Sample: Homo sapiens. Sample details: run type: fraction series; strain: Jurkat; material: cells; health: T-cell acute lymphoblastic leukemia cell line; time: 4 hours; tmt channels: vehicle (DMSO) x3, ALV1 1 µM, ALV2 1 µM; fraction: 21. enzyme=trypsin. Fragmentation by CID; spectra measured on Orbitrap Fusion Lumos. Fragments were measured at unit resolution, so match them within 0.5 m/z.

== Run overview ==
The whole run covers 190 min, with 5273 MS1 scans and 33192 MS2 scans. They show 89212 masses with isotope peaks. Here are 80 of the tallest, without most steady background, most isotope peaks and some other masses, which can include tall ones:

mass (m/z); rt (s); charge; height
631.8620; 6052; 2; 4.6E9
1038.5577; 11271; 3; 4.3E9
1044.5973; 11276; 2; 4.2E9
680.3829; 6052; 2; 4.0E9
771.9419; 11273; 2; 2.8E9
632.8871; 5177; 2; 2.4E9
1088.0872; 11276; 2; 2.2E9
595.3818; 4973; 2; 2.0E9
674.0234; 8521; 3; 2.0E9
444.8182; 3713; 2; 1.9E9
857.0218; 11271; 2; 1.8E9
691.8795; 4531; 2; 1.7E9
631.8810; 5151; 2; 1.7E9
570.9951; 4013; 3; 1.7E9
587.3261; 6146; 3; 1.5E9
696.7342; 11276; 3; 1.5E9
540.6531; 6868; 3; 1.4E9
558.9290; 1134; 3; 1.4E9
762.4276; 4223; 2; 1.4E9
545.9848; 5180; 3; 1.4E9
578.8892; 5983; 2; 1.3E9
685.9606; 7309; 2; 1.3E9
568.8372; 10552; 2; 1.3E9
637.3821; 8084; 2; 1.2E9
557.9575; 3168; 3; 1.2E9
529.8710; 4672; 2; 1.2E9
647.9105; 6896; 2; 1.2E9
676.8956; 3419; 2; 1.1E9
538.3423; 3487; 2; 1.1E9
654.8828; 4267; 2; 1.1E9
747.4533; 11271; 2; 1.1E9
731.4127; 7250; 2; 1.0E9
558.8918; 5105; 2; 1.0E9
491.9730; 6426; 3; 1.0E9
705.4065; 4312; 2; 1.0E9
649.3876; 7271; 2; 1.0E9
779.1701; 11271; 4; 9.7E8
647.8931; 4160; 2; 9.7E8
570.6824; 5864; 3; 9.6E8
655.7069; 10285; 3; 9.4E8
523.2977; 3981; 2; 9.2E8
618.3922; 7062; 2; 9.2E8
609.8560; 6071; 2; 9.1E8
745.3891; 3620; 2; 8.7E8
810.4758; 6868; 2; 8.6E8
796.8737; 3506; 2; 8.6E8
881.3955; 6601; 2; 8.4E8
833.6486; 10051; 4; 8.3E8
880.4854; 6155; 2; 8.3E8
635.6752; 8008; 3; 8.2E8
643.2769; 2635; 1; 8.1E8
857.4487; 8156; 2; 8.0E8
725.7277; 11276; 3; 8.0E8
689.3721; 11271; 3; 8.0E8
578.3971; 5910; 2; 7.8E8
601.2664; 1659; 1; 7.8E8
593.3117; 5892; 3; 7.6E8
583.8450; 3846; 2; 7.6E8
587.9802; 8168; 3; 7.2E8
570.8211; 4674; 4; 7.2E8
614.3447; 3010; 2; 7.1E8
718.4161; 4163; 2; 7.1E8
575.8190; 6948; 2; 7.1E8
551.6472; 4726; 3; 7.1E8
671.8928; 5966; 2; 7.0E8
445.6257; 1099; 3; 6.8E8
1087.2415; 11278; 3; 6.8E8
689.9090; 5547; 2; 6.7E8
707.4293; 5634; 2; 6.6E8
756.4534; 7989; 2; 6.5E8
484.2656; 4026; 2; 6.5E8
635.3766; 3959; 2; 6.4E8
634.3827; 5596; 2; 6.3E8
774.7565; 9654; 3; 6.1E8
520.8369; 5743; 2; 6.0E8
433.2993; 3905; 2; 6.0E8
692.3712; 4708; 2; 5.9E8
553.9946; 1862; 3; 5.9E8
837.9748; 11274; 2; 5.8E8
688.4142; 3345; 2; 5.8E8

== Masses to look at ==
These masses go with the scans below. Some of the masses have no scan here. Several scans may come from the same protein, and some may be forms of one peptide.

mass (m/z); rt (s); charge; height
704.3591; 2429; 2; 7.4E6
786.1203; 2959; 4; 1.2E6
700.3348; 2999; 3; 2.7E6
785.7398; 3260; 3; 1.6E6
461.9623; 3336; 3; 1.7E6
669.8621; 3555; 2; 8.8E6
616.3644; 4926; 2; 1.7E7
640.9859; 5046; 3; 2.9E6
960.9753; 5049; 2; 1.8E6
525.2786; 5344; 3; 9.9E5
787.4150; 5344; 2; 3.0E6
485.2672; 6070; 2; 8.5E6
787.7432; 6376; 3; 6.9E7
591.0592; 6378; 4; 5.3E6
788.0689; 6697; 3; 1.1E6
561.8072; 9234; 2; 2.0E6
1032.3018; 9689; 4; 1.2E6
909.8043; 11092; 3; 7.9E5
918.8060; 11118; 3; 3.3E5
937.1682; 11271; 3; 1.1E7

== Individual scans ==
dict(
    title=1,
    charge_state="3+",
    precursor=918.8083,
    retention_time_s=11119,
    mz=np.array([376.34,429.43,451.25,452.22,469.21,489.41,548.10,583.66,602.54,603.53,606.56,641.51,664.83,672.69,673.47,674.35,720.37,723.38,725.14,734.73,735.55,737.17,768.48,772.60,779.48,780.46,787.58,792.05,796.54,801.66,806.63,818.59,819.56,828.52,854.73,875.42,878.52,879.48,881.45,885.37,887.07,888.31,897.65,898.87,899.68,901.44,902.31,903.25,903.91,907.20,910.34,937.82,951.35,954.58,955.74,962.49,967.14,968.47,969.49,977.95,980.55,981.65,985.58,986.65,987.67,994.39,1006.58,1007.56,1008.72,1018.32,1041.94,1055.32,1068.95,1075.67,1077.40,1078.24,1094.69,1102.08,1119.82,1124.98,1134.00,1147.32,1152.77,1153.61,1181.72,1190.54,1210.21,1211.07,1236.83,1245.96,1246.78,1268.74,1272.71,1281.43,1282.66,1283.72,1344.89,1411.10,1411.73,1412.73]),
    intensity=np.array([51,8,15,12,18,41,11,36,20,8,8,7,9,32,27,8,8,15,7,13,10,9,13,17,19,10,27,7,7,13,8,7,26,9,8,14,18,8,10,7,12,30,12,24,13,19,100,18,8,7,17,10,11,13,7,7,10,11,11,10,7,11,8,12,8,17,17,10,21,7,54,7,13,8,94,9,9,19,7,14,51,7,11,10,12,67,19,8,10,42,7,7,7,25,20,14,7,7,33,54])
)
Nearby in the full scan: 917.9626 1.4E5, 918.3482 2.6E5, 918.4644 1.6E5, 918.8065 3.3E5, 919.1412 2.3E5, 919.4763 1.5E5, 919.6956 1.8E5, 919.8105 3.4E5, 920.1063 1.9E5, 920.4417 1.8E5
ID: [+229.1629]-T[+27.9949]GEAYVQFEEPEMANQALLK[+229.1629]
Posterior probability: 80%
Protein: G-rich sequence factor 1 (GRSF1, Q12849), if the peptide is right
Marked peaks: 376.34 (y1), 489.41 (y2), 602.54 (y3), 603.53 (y3 isotope), 672.69 (y10++), 737.17 (y11++), 779.48 (b5), 780.46 (b5 isotope), 801.66 (y5 or y12++), 819.56 (b12++), 878.52 (b6), 879.48 (b6 isotope), 897.65 (y6-H2O), 986.65 (y7), 987.67 (y7 isotope), 1006.58 (b7), 1007.56 (b7 isotope), 1041.94 (b16++), 1077.40 (b17++), 1134.00 (b18++), 1190.54 (b19++), 1411.73 (b10)

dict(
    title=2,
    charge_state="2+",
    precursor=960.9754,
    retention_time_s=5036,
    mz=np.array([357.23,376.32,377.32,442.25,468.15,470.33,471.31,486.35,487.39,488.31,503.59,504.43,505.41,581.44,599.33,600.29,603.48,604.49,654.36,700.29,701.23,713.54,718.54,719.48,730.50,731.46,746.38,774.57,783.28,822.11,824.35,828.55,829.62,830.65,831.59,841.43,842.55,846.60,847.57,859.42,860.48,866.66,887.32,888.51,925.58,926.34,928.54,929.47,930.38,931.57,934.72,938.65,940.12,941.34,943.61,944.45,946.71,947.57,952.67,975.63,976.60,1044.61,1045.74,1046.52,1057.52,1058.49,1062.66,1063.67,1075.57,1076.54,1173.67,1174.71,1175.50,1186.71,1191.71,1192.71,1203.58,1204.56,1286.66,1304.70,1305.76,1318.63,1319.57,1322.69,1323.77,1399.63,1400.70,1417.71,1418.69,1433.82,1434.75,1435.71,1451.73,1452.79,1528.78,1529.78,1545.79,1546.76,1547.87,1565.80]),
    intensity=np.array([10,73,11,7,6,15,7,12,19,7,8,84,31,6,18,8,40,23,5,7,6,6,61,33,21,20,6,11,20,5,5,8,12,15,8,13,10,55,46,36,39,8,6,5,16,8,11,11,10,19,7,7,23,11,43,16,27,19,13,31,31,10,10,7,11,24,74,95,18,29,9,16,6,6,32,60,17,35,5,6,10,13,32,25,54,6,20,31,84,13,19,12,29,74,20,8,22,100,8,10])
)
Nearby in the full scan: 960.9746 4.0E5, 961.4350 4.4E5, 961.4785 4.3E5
ID: GDALIEMESEQDVQK[+229.1629]
Posterior probability: 99%
Protein: G-rich sequence factor 1 (GRSF1, Q12849)
Marked peaks: 357.23 (b4), 376.32 (y1), 377.32 (y1 isotope), 442.25 (a5), 470.33 (b5), 486.35 (y2-H2O), 487.39 (y2-NH3), 488.31 (y2-NH3 isotope), 504.43 (y2), 505.41 (y2 isotope), 581.44 (b6-H2O), 599.33 (b6), 600.29 (b6 isotope), 603.48 (y3), 718.54 (y4), 719.48 (y4 isotope), 730.50 (b7), 783.28 (y11++), 828.55 (y5-H2O), 829.62 (y5-NH3), 841.43 (b8-H2O), 846.60 (y5), 859.42 (b8), 928.54 (b9-H2O), 975.63 (y6), 1044.61 (y7-H2O), 1057.52 (b10-H2O), 1062.66 (y7), 1075.57 (b10), 1173.67 (y8-H2O), 1174.71 (y8-NH3), 1186.71 (b11-NH3), 1191.71 (y8), 1203.58 (b11), 1304.70 (y9-H2O), 1318.63 (b12), 1322.69 (y9), 1399.63 (b13-H2O), 1400.70 (b13-NH3), 1417.71 (b13), 1434.75 (y10-NH3), 1435.71 (y10-NH3 isotope), 1451.73 (y10), 1528.78 (b14-NH3), 1529.78 (b14-NH3 isotope), 1545.79 (b14)

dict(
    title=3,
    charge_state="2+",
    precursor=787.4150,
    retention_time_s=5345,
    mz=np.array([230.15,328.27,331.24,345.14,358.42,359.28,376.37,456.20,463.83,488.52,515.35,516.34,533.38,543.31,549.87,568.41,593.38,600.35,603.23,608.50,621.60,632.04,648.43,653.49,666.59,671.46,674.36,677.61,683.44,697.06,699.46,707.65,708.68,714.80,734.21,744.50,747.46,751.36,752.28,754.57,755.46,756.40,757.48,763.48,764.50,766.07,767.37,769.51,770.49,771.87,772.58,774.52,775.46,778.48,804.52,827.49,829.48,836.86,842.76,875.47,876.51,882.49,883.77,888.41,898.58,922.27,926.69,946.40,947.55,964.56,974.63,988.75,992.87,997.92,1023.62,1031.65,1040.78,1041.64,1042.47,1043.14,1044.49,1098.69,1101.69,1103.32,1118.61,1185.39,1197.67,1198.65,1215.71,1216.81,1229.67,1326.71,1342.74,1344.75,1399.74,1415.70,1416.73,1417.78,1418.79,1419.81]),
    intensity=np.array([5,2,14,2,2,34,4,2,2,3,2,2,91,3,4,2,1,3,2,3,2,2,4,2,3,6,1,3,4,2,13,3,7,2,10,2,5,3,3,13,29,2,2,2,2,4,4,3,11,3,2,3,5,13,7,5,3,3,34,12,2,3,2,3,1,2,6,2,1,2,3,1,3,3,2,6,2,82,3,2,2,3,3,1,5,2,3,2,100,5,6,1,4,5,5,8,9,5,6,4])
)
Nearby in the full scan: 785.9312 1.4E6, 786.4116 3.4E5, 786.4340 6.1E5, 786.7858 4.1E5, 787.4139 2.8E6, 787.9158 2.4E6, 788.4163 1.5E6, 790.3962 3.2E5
ID: [+229.1629]-EPSGVAGVDGMLGR
Posterior probability: 99%
Protein: ATP-dependent RNA helicase DDX54 (DDX54, Q8TDD1)
Marked peaks: 331.24 (a1), 359.28 (b1), 533.38 (y5), 543.31 (b3), 600.35 (b4), 608.50 (y13++), 648.43 (y6), 671.46 (a5), 699.46 (b5), 747.46 (y7), 770.49 (b6), 778.48 (p-H2O++), 804.52 (y8), 827.49 (b7), 875.47 (y9), 876.51 (y9 isotope), 926.69 (b8), 974.63 (y10), 1031.65 (y11), 1041.64 (b9), 1042.47 (b9 isotope), 1098.69 (b10), 1101.69 (y12-NH3), 1118.61 (y12), 1197.67 (y13-H2O), 1215.71 (y13), 1216.81 (y13 isotope), 1229.67 (b11), 1342.74 (b12), 1399.74 (b13)

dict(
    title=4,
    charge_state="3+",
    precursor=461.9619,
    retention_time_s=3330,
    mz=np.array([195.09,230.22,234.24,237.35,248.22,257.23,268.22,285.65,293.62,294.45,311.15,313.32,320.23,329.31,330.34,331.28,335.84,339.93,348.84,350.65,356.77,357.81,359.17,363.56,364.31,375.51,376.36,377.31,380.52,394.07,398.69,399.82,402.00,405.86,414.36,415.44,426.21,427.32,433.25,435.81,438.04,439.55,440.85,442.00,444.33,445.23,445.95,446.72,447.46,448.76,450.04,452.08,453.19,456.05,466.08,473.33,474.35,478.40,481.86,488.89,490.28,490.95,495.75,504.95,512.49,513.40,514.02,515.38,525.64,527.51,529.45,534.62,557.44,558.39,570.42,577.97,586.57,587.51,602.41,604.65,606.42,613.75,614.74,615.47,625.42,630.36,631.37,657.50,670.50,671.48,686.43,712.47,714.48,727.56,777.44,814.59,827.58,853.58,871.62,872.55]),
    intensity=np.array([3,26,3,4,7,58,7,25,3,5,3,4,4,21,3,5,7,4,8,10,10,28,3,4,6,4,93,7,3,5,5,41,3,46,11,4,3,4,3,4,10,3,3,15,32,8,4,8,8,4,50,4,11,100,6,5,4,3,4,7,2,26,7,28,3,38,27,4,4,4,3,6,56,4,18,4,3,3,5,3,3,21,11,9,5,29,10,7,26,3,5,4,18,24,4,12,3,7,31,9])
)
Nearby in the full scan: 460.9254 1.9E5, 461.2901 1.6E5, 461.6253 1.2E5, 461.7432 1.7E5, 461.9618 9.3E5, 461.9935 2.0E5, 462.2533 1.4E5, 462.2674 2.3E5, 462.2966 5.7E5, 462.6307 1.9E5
ID: [+229.1629]-TIILGSGHK[+229.1629]
Posterior probability: 99%
Protein: Centrosomal protein of 78 kDa (CEP78, Q5JTW2)
Marked peaks: 257.23 (y2++), 329.31 (y4++), 331.28 (b1), 357.81 (y5++), 376.36 (y1), 377.31 (y1 isotope), 414.36 (y6++), 444.33 (b2), 445.23 (b2 isotope), 456.05 (p-H2O+++), 504.95 (b8++), 513.40 (y2), 529.45 (a3), 557.44 (b3), 558.39 (b3 isotope), 570.42 (y3), 657.50 (y4), 670.50 (b4), 671.48 (b4 isotope), 714.48 (y5), 727.56 (b5), 814.59 (b6), 827.58 (y6), 871.62 (b7), 872.55 (b7 isotope)

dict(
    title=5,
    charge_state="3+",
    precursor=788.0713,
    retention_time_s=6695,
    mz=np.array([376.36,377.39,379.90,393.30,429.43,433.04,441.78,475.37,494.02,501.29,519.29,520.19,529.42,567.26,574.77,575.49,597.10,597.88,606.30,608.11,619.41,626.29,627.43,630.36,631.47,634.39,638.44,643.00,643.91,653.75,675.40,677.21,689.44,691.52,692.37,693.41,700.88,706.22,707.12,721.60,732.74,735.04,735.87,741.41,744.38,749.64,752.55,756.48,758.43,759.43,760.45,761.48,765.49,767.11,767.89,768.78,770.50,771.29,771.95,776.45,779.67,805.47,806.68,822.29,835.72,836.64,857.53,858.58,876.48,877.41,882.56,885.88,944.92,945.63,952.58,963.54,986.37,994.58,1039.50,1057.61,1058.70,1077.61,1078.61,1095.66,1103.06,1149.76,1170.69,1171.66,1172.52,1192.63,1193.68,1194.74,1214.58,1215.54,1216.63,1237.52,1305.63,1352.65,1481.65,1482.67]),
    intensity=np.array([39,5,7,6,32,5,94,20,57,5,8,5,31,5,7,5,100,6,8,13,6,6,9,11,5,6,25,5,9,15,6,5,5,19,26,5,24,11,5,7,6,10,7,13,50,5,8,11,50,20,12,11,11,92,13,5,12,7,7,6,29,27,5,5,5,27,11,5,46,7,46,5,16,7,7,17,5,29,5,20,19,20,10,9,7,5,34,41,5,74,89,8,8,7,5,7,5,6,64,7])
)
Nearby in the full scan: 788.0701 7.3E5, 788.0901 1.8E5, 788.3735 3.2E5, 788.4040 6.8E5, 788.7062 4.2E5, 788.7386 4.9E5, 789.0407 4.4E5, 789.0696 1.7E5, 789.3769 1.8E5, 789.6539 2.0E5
ID: [+229.1629]-AEAQ[+0.9840]QVEALPGPSLDQWHR
Posterior probability: 85%
Other candidates: [+229.1629]-AEAQQ[+0.9840]VEALPGPSLDQWHR, 10%
Protein: ADP-ribosylation factor-like protein 6-interacting protein 4 (ARL6IP4, Q66PJ3)
Marked peaks for the first candidate: 429.43 (b6++), 494.02 (b7++), 501.29 (b3), 529.42 (b8++), 597.10 (y10++), 626.29 (y4), 630.36 (b4), 631.47 (b4 isotope), 634.39 (b10++), 653.75 (y11++ or b11-H2O++), 741.41 (y5), 758.43 (b5), 759.43 (b5 isotope), 857.53 (b6), 858.58 (b6 isotope), 1039.50 (b8-H2O), 1057.61 (b8), 1095.66 (y9), 1170.69 (b9), 1192.63 (y10), 1305.63 (y11)

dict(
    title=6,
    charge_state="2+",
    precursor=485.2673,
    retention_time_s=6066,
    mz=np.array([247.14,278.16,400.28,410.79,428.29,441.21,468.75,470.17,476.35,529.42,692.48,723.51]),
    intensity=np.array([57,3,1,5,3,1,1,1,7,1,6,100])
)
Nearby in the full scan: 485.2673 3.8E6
ID: [+229.1629]-LGPPEPM
Posterior probability: 55%
Protein: Arf-GAP with coiled-coil, ANK repeat and PH domain-containing protein 1 (ACAP1, Q15027), if the peptide is right
Marked peaks: 247.14 (y2), 400.28 (b2), 476.35 (p-H2O++), 723.51 (b5)

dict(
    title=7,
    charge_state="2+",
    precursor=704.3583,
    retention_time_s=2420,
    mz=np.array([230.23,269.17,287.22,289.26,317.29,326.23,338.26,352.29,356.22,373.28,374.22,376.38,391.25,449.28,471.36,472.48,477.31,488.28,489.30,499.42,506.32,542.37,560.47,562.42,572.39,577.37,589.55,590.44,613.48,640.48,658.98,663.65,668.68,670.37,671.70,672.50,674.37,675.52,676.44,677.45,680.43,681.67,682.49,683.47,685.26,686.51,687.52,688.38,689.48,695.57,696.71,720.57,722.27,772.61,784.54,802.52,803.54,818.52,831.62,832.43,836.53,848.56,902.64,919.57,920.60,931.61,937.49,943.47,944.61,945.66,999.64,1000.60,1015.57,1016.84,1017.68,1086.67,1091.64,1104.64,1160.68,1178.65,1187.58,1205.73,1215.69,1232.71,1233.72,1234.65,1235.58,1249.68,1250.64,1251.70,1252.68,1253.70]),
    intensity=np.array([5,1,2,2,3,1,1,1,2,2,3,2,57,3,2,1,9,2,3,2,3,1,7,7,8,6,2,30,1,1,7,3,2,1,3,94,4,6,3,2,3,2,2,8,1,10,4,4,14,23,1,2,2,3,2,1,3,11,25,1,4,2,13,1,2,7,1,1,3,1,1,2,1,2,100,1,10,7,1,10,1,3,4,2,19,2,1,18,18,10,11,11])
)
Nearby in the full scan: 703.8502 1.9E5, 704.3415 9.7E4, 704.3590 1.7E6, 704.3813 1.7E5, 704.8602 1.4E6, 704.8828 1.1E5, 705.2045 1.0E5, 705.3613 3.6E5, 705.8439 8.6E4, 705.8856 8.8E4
ID: [+229.1629]-SC[+57.0215]LLQADSER
Posterior probability: 99%
Protein: Arf-GAP with coiled-coil, ANK repeat and PH domain-containing protein 1 (ACAP1, Q15027)
Marked peaks: 317.29 (b1), 373.28 (y3-H2O), 374.22 (y3-NH3), 391.25 (y3), 449.28 (a2), 477.31 (b2), 489.30 (y4-NH3), 506.32 (y4), 562.42 (a3), 572.39 (b3-H2O), 577.37 (y5), 590.44 (b3), 675.52 (a4), 686.51 (b4-NH3), 695.57 (p-H2O++), 803.54 (a5), 818.52 (y7), 831.62 (b5), 832.43 (b5 isotope), 902.64 (b6), 931.61 (y8), 1000.60 (b7-NH3), 1017.68 (b7), 1091.64 (y9), 1104.64 (b8), 1205.73 (a9), 1215.69 (b9-H2O), 1233.72 (b9), 1234.65 (b9 isotope)

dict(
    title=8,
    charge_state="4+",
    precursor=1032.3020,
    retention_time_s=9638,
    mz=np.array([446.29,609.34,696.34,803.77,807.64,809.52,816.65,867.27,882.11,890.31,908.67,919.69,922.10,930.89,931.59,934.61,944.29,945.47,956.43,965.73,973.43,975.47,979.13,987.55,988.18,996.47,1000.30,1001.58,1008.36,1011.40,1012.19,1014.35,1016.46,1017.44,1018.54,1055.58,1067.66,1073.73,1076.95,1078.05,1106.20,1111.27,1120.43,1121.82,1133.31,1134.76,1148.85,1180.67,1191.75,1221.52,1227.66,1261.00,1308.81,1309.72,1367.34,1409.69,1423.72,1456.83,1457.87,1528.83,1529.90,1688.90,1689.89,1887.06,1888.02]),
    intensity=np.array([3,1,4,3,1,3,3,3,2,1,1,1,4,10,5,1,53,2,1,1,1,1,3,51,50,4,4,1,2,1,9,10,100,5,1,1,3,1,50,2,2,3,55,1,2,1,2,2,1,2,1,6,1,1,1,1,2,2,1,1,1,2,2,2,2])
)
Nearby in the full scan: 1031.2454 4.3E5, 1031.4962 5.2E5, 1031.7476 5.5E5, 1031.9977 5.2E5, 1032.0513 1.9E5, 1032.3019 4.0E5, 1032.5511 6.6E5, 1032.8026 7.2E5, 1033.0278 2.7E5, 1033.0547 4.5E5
ID: [+229.1629]-TAVVQTTPPHDLAATQIPPAPPSPSIQGQSVLSYSPSR as its M+1 isotope
Posterior probability: 85%
Protein: Transmembrane protein 209 (TMEM209, Q96SK2)
Marked peaks: 446.29 (y4), 696.34 (y6), 803.77 (y15++), 809.52 (y7), 816.65 (b14++), 867.27 (b15++), 930.89 (b16++ or b7), 944.29 (y18++), 987.55 (b17++), 1067.66 (y21-H2O++), 1076.95 (y21++), 1111.27 (b20-H2O++), 1120.43 (b20++), 1261.00 (b23++)

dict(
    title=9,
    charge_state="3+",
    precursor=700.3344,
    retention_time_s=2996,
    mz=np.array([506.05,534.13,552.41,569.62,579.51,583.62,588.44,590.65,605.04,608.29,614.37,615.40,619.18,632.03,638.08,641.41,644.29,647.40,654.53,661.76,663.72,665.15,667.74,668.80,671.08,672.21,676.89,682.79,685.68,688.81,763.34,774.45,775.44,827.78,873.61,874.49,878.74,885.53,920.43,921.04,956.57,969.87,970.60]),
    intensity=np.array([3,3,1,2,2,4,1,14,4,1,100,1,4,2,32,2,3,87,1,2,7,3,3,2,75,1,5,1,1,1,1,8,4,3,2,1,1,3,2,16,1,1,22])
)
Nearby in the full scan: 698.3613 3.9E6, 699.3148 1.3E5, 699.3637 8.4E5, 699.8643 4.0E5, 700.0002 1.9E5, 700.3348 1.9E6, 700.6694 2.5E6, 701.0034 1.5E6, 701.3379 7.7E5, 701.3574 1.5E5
ID: [+229.1629]-ATGEADVHFETHEDAVAA
Posterior probability: 80%
Protein: G-rich sequence factor 1 (GRSF1, Q12849), if the peptide is right
Marked peaks: 590.65 (b14+++), 641.41 (b5-H2O), 647.40 (b16+++), 671.08 (b17+++), 774.45 (b6), 775.44 (b6 isotope), 920.43 (b15++)

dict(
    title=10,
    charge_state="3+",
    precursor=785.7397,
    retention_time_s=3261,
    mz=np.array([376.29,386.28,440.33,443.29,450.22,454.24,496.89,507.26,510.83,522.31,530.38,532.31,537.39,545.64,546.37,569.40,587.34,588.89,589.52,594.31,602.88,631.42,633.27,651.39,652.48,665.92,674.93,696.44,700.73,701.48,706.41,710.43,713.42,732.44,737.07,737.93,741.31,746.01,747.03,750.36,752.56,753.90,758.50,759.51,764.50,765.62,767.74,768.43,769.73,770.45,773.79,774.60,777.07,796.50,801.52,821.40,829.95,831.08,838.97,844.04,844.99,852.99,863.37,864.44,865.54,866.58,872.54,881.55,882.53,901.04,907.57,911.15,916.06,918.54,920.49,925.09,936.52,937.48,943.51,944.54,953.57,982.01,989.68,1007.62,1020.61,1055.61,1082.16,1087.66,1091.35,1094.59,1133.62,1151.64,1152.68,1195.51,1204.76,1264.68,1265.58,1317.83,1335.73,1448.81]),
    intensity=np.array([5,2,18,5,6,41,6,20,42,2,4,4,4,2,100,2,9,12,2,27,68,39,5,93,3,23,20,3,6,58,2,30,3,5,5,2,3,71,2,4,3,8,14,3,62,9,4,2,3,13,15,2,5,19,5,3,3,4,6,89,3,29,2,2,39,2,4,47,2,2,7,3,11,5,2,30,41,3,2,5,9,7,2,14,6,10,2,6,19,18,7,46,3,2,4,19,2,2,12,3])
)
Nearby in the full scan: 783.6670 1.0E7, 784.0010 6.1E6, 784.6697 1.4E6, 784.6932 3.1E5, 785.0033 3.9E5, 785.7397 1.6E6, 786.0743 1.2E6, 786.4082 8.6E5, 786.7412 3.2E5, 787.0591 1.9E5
ID: [+229.1629]-GPGQGSGHLAIGSAATLGSGGM[+15.9949]AR
Posterior probability: 99%
Protein: Arf-GAP with coiled-coil, ANK repeat and PH domain-containing protein 1 (ACAP1, Q15027)
Marked peaks: 450.22 (y4), 454.24 (b8++), 507.26 (y5), 510.83 (b9++), 546.37 (b10++), 569.40 (b4), 594.31 (y6), 602.88 (b11++), 631.42 (b12++), 651.39 (y7), 652.48 (y7 isotope), 665.92 (b13-H2O++), 674.93 (b13++), 696.44 (b6-NH3), 701.48 (b14-H2O++), 710.43 (b14++), 713.42 (b6), 746.01 (b15++), 764.50 (y8), 765.62 (y8 isotope), 770.45 (b7), 796.50 (b16++), 844.04 (b17-H2O++), 852.99 (b17++), 865.54 (y9 or y19++), 881.55 (b18++), 907.57 (b8), 916.06 (b19-H2O++), 918.54 (y10-H2O), 925.09 (b19++), 936.52 (y10), 937.48 (y10 isotope), 953.57 (b20++), 1007.62 (y11), 1020.61 (b9), 1055.61 (b22++), 1091.35 (b23++), 1094.59 (y12), 1133.62 (y13-H2O), 1151.64 (y13), 1152.68 (y13 isotope), 1204.76 (b11), 1264.68 (y14), 1265.58 (y14 isotope), 1335.73 (y15), 1448.81 (y16)

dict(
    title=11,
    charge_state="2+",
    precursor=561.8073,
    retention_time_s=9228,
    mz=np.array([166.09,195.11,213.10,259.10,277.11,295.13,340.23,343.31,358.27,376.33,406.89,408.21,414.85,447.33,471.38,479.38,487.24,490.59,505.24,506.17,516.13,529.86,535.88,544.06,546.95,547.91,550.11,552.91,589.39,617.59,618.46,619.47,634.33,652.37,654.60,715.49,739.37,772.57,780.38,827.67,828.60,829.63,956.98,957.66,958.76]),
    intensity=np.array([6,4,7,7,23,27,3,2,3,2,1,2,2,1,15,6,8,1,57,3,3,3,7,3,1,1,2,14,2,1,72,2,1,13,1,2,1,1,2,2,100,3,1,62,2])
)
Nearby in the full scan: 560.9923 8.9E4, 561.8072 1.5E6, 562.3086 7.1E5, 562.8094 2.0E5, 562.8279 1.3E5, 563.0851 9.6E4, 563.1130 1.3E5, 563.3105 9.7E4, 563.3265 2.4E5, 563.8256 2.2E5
ID: [+229.1629]-IQFPIEM[+15.9949]
Posterior probability: 99%
Protein: Cytoplasmic FMR1-interacting protein 1 (CYFIP1, Q7L576) (or a close relative)
Marked peaks: 166.09 (y1), 277.11 (y2-H2O), 295.13 (y2), 343.31 (b1), 408.21 (y3), 471.38 (b2), 487.24 (y4-H2O), 505.24 (y4), 506.17 (y4 isotope), 552.91 (p-H2O++), 618.46 (b3), 619.47 (b3 isotope), 652.37 (y5), 715.49 (b4), 780.38 (y6), 828.60 (b5), 829.63 (b5 isotope), 957.66 (b6), 958.76 (b6 isotope)

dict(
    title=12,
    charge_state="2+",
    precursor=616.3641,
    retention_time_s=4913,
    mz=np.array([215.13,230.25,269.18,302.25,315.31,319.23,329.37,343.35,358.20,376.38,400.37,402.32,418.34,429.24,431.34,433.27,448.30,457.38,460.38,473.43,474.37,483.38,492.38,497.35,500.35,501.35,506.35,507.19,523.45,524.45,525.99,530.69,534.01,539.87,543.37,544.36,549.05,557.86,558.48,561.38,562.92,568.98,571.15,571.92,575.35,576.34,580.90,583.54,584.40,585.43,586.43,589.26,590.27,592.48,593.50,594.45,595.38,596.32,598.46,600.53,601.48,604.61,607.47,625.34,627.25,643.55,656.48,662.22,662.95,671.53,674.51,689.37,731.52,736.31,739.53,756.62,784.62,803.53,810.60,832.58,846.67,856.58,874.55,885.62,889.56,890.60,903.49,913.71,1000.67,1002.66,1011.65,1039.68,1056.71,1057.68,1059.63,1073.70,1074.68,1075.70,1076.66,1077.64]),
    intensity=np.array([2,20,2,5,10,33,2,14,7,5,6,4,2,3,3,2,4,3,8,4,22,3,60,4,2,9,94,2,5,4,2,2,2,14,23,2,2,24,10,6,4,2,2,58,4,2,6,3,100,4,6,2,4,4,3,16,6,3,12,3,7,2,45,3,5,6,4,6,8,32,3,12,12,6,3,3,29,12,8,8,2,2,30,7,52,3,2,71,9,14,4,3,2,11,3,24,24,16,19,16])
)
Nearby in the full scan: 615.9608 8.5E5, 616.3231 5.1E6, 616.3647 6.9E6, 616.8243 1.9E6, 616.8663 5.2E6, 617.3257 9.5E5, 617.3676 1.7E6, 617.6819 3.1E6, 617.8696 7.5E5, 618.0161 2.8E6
ID: [+229.1629]-LGTGLLESGR
Posterior probability: 99%
Protein: Arf-GAP with coiled-coil, ANK repeat and PH domain-containing protein 1 (ACAP1, Q15027)
Marked peaks: 302.25 (y3-NH3), 315.31 (a1), 319.23 (y3), 343.35 (b1), 400.37 (b2), 431.34 (y4-NH3), 448.30 (y4), 473.43 (a3), 483.38 (b3-H2O), 501.35 (b3), 543.37 (y5-H2O), 558.48 (b4), 561.38 (y5), 607.47 (p-H2O++), 643.55 (a5), 656.48 (y6-H2O), 671.53 (b5), 674.51 (y6), 731.52 (y7), 756.62 (a6), 784.62 (b6), 832.58 (y8), 885.62 (a7), 889.56 (y9), 890.60 (y9 isotope), 913.71 (b7), 1000.67 (b8), 1039.68 (b9-H2O), 1057.68 (b9)

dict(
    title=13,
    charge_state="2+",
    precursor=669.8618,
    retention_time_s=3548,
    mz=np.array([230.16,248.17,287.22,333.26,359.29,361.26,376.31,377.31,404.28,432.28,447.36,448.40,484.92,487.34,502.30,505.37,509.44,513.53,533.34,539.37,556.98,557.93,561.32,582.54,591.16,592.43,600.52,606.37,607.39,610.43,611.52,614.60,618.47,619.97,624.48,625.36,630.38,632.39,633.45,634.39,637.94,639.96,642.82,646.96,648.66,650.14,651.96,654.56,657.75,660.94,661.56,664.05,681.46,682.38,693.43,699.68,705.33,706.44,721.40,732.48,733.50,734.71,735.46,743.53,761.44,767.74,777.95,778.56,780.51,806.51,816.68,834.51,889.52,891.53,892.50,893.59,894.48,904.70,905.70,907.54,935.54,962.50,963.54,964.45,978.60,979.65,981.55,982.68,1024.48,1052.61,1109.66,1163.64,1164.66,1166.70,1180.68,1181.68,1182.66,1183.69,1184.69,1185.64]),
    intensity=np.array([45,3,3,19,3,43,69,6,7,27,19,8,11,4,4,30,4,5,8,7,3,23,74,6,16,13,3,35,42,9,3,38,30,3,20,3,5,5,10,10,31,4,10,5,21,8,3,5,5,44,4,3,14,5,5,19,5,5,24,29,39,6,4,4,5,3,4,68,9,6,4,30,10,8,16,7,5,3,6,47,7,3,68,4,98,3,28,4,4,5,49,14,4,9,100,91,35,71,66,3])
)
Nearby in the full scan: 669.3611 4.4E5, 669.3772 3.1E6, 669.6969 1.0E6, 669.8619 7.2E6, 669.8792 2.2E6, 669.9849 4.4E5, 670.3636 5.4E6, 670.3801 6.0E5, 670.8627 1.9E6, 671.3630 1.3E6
ID: [+229.1629]-MAEC[+57.0215]LEK[+229.1629]
Posterior probability: 99%
Protein: Arf-GAP with coiled-coil, ANK repeat and PH domain-containing protein 1 (ACAP1, Q15027)
Marked peaks: 333.26 (a1), 359.29 (y1-NH3), 361.26 (b1), 376.31 (y1), 377.31 (y1 isotope), 404.28 (a2), 432.28 (b2), 487.34 (y2-H2O), 505.37 (y2), 533.34 (a3), 561.32 (b3), 600.52 (y3-H2O), 618.47 (y3), 660.94 (p-H2O++), 693.43 (a4), 721.40 (b4), 761.44 (y4-NH3), 778.56 (y4), 806.51 (a5), 834.51 (b5), 889.52 (y5-H2O), 907.54 (y5), 935.54 (a6), 963.54 (b6), 964.45 (b6 isotope), 978.60 (y6), 979.65 (y6 isotope)

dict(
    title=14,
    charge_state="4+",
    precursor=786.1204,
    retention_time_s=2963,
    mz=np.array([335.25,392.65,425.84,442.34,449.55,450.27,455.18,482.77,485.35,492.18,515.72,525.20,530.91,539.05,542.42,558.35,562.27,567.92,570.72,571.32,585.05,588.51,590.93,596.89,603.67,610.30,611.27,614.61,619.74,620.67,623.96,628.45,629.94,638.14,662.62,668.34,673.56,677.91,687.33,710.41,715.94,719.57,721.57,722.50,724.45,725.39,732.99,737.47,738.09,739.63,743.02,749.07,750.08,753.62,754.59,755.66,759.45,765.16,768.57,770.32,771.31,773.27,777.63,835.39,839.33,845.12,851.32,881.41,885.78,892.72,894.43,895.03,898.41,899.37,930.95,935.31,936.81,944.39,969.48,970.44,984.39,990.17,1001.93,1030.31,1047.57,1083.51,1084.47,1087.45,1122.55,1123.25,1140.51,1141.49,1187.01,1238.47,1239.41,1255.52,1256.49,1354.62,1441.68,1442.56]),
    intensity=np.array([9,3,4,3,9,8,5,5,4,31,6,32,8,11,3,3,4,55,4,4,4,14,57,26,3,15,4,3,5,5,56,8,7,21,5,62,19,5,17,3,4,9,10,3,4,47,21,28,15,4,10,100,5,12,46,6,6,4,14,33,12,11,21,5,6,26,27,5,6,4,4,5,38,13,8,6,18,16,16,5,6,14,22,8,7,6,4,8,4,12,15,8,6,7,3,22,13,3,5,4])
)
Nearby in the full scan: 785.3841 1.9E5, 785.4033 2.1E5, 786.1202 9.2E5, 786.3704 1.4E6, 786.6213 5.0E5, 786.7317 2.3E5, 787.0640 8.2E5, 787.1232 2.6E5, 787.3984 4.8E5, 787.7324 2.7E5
ID: [+229.1629]-GREPGGVGHVVAQVQSVDGNAQC[+57.0215]C[+57.0215]DC[+57.0215]R
Posterior probability: 99%
Protein: Arf-GAP with coiled-coil, ANK repeat and PH domain-containing protein 1 (ACAP1, Q15027)
Marked peaks: 335.25 (y2), 450.27 (y3), 492.18 (b13+++), 525.20 (b14+++), 539.05 (b9++), 567.92 (b15+++), 588.51 (b10++), 596.89 (b16+++), 610.30 (y4), 611.27 (y4 isotope), 628.45 (y10++), 638.14 (b11++), 668.34 (b18+++), 673.56 (b12++), 687.33 (b19+++), 721.57 (y12++), 725.39 (b20+++), 737.47 (b13++), 749.07 (b21+++), 770.32 (y5), 771.31 (y5 isotope), 845.12 (b23+++), 851.32 (b15++), 898.41 (y6), 899.37 (y6 isotope), 936.81 (b25+++), 944.39 (b17++), 969.48 (y7), 970.44 (y7 isotope), 990.17 (b26+++), 1001.93 (b18++), 1030.31 (b19++), 1083.51 (y8), 1084.47 (y8 isotope), 1087.45 (b20++), 1140.51 (y9), 1141.49 (y9 isotope), 1238.47 (y10-NH3), 1239.41 (y10-NH3 isotope), 1255.52 (y10), 1256.49 (y10 isotope), 1354.62 (y11), 1441.68 (y12), 1442.56 (y12 isotope)

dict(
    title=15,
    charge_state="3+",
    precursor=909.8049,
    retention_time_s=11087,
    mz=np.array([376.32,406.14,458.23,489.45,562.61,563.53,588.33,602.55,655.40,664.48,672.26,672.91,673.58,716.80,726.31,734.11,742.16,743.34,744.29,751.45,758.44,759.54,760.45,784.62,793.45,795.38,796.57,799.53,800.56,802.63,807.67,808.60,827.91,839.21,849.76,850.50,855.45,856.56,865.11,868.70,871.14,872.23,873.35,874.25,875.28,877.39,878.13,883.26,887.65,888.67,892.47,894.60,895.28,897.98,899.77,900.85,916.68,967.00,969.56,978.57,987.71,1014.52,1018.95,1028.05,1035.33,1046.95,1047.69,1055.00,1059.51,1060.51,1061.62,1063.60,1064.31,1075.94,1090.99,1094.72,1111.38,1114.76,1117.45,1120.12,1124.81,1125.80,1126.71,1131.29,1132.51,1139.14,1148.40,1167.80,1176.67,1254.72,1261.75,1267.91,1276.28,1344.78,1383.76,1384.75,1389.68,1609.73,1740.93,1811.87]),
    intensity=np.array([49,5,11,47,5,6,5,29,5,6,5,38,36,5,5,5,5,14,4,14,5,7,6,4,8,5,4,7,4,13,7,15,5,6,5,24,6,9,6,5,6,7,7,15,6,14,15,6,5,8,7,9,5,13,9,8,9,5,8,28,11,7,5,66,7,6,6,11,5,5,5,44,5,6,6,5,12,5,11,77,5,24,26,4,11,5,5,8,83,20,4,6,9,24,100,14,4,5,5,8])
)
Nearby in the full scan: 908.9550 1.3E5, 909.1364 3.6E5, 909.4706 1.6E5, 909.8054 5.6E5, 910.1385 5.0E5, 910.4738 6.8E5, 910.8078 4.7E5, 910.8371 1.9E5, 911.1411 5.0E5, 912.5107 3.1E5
ID: [+229.1629]-TGEAYVQFEEPEMANQ[+0.9840]ALLK[+229.1629]
Posterior probability: 90%
Other candidates: [+229.1629]-TGEAYVQFEEPEMAN[+0.9840]QALLK[+229.1629], 5%
Protein: G-rich sequence factor 1 (GRSF1, Q12849)
Marked peaks for the first candidate: 376.32 (y1), 489.45 (y2), 588.33 (b4), 602.55 (y3), 672.91 (y10++), 673.58 (y4), 751.45 (b5), 784.62 (y5-H2O), 802.63 (y5), 850.50 (b6), 871.14 (b13++), 916.68 (y6), 978.57 (b7), 987.71 (y7), 1028.05 (b16++), 1063.60 (b17++), 1111.38 (b18-H2O++), 1120.12 (b18++), 1125.80 (b8), 1167.80 (b19-H2O++), 1176.67 (b19++), 1254.72 (b9), 1344.78 (y10), 1383.76 (b10), 1384.75 (b10 isotope), 1609.73 (b12), 1740.93 (b13), 1811.87 (b14)

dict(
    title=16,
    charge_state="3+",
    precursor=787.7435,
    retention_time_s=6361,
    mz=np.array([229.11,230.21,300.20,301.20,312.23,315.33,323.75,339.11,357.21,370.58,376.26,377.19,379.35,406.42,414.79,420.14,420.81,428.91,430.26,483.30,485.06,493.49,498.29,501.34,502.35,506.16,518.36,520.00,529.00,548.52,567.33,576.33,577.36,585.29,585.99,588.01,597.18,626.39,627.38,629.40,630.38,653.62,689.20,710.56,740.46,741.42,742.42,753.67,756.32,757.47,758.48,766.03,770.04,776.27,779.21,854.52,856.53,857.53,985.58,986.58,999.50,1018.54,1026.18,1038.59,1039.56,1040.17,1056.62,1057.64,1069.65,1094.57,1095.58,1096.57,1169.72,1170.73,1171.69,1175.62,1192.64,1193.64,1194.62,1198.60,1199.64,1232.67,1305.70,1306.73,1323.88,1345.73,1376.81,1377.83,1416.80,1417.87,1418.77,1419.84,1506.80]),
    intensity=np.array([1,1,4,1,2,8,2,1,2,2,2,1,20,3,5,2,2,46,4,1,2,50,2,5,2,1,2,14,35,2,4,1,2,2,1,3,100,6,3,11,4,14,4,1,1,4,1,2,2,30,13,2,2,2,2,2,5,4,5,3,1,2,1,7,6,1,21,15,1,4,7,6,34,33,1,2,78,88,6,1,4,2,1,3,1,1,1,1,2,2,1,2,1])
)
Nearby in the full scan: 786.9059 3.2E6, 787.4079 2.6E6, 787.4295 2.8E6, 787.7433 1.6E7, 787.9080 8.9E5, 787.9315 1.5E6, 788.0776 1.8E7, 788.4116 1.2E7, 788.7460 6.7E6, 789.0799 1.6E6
Against scan 5, the neutral mass is about 0.98 Da lighter. Shared peaks include scan 5's b3, b8++, y4, y5, y9, y10 and y10++.
ID: [+229.1629]-AEAQQVEALPGPSLDQWHR
Posterior probability: 99%
Protein: ADP-ribosylation factor-like protein 6-interacting protein 4 (ARL6IP4, Q66PJ3)
Marked peaks: 379.35 (b5++), 428.91 (b6++), 430.26 (b2), 493.49 (b7++), 501.34 (b3), 502.35 (b3 isotope), 520.00 (y8++), 529.00 (b8++), 548.52 (y9++), 585.29 (b9++), 588.01 (y10-H2O++), 597.18 (y10++), 626.39 (y4), 627.38 (y4 isotope), 629.40 (b4), 630.38 (b4 isotope), 653.62 (y11++ or b11-H2O++), 689.20 (y12++), 741.42 (y5), 742.42 (y5 isotope), 753.67 (y13++), 757.47 (b5), 758.48 (b5 isotope), 856.53 (b6), 985.58 (b7), 986.58 (b7 isotope), 1056.62 (b8), 1057.64 (b8 isotope), 1095.58 (y9), 1096.57 (y9 isotope), 1169.72 (b9), 1192.64 (y10), 1306.73 (b11-NH3)

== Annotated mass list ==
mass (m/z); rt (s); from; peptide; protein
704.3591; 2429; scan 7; [+229.1629]-SC[+57.0215]LLQADSER; ACAP1
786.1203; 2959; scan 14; [+229.1629]-GREPGGVGHVVAQVQSVDGNAQC[+57.0215]C[+57.0215]DC[+57.0215]R; ACAP1
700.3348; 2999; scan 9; [+229.1629]-ATGEADVHFETHEDAVAA (uncertain); GRSF1, if the peptide is right
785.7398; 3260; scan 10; [+229.1629]-GPGQGSGHLAIGSAATLGSGGM[+15.9949]AR; ACAP1
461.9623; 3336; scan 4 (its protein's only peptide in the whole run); [+229.1629]-TIILGSGHK[+229.1629]; CEP78 (rests on one peptide)
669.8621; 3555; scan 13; [+229.1629]-MAEC[+57.0215]LEK[+229.1629]; ACAP1
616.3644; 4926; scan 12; [+229.1629]-LGTGLLESGR; ACAP1
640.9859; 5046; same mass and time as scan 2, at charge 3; GDALIEMESEQDVQK[+229.1629]; GRSF1
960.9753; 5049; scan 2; GDALIEMESEQDVQK[+229.1629]; GRSF1
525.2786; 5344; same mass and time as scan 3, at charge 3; [+229.1629]-EPSGVAGVDGMLGR; DDX54
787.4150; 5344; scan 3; [+229.1629]-EPSGVAGVDGMLGR; DDX54
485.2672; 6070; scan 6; [+229.1629]-LGPPEPM (uncertain); ACAP1, if the peptide is right
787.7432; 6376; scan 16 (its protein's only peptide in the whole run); [+229.1629]-AEAQQVEALPGPSLDQWHR; ARL6IP4 (rests on one peptide)
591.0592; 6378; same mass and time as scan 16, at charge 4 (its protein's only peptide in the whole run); [+229.1629]-AEAQQVEALPGPSLDQWHR; ARL6IP4 (rests on one peptide)
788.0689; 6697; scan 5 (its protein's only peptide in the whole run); [+229.1629]-AEAQ[+0.9840]QVEALPGPSLDQWHR (site uncertain); ARL6IP4 (rests on one peptide)
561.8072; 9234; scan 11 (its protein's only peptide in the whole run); [+229.1629]-IQFPIEM[+15.9949]; CYFIP1 (or a close relative) (rests on one peptide)
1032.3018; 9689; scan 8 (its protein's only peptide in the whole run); [+229.1629]-TAVVQTTPPHDLAATQIPPAPPSPSIQGQSVLSYSPSR as its M+1 isotope; TMEM209 (rests on one peptide)
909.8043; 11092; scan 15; [+229.1629]-TGEAYVQFEEPEMANQ[+0.9840]ALLK[+229.1629] (site uncertain); GRSF1
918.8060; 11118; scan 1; [+229.1629]-T[+27.9949]GEAYVQFEEPEMANQALLK[+229.1629] (uncertain); GRSF1, if the peptide is right
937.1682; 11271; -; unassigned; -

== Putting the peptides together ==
- Scans 2 and 15: 2 peptides of G-rich sequence factor 1 (GRSF1, Q12849). These scans cover residues 194-208 and 290-309 of its 480 residues. Scans 1 and 9 may belong here too.
- Scans 7, 10, 12, 13 and 14: 5 peptides of Arf-GAP with coiled-coil, ANK repeat and PH domain-containing protein 1 (ACAP1, Q15027). These scans cover residues 41-50, 76-82, 337-346 and 374-424 of its 740 residues. Scan 6 may belong here too.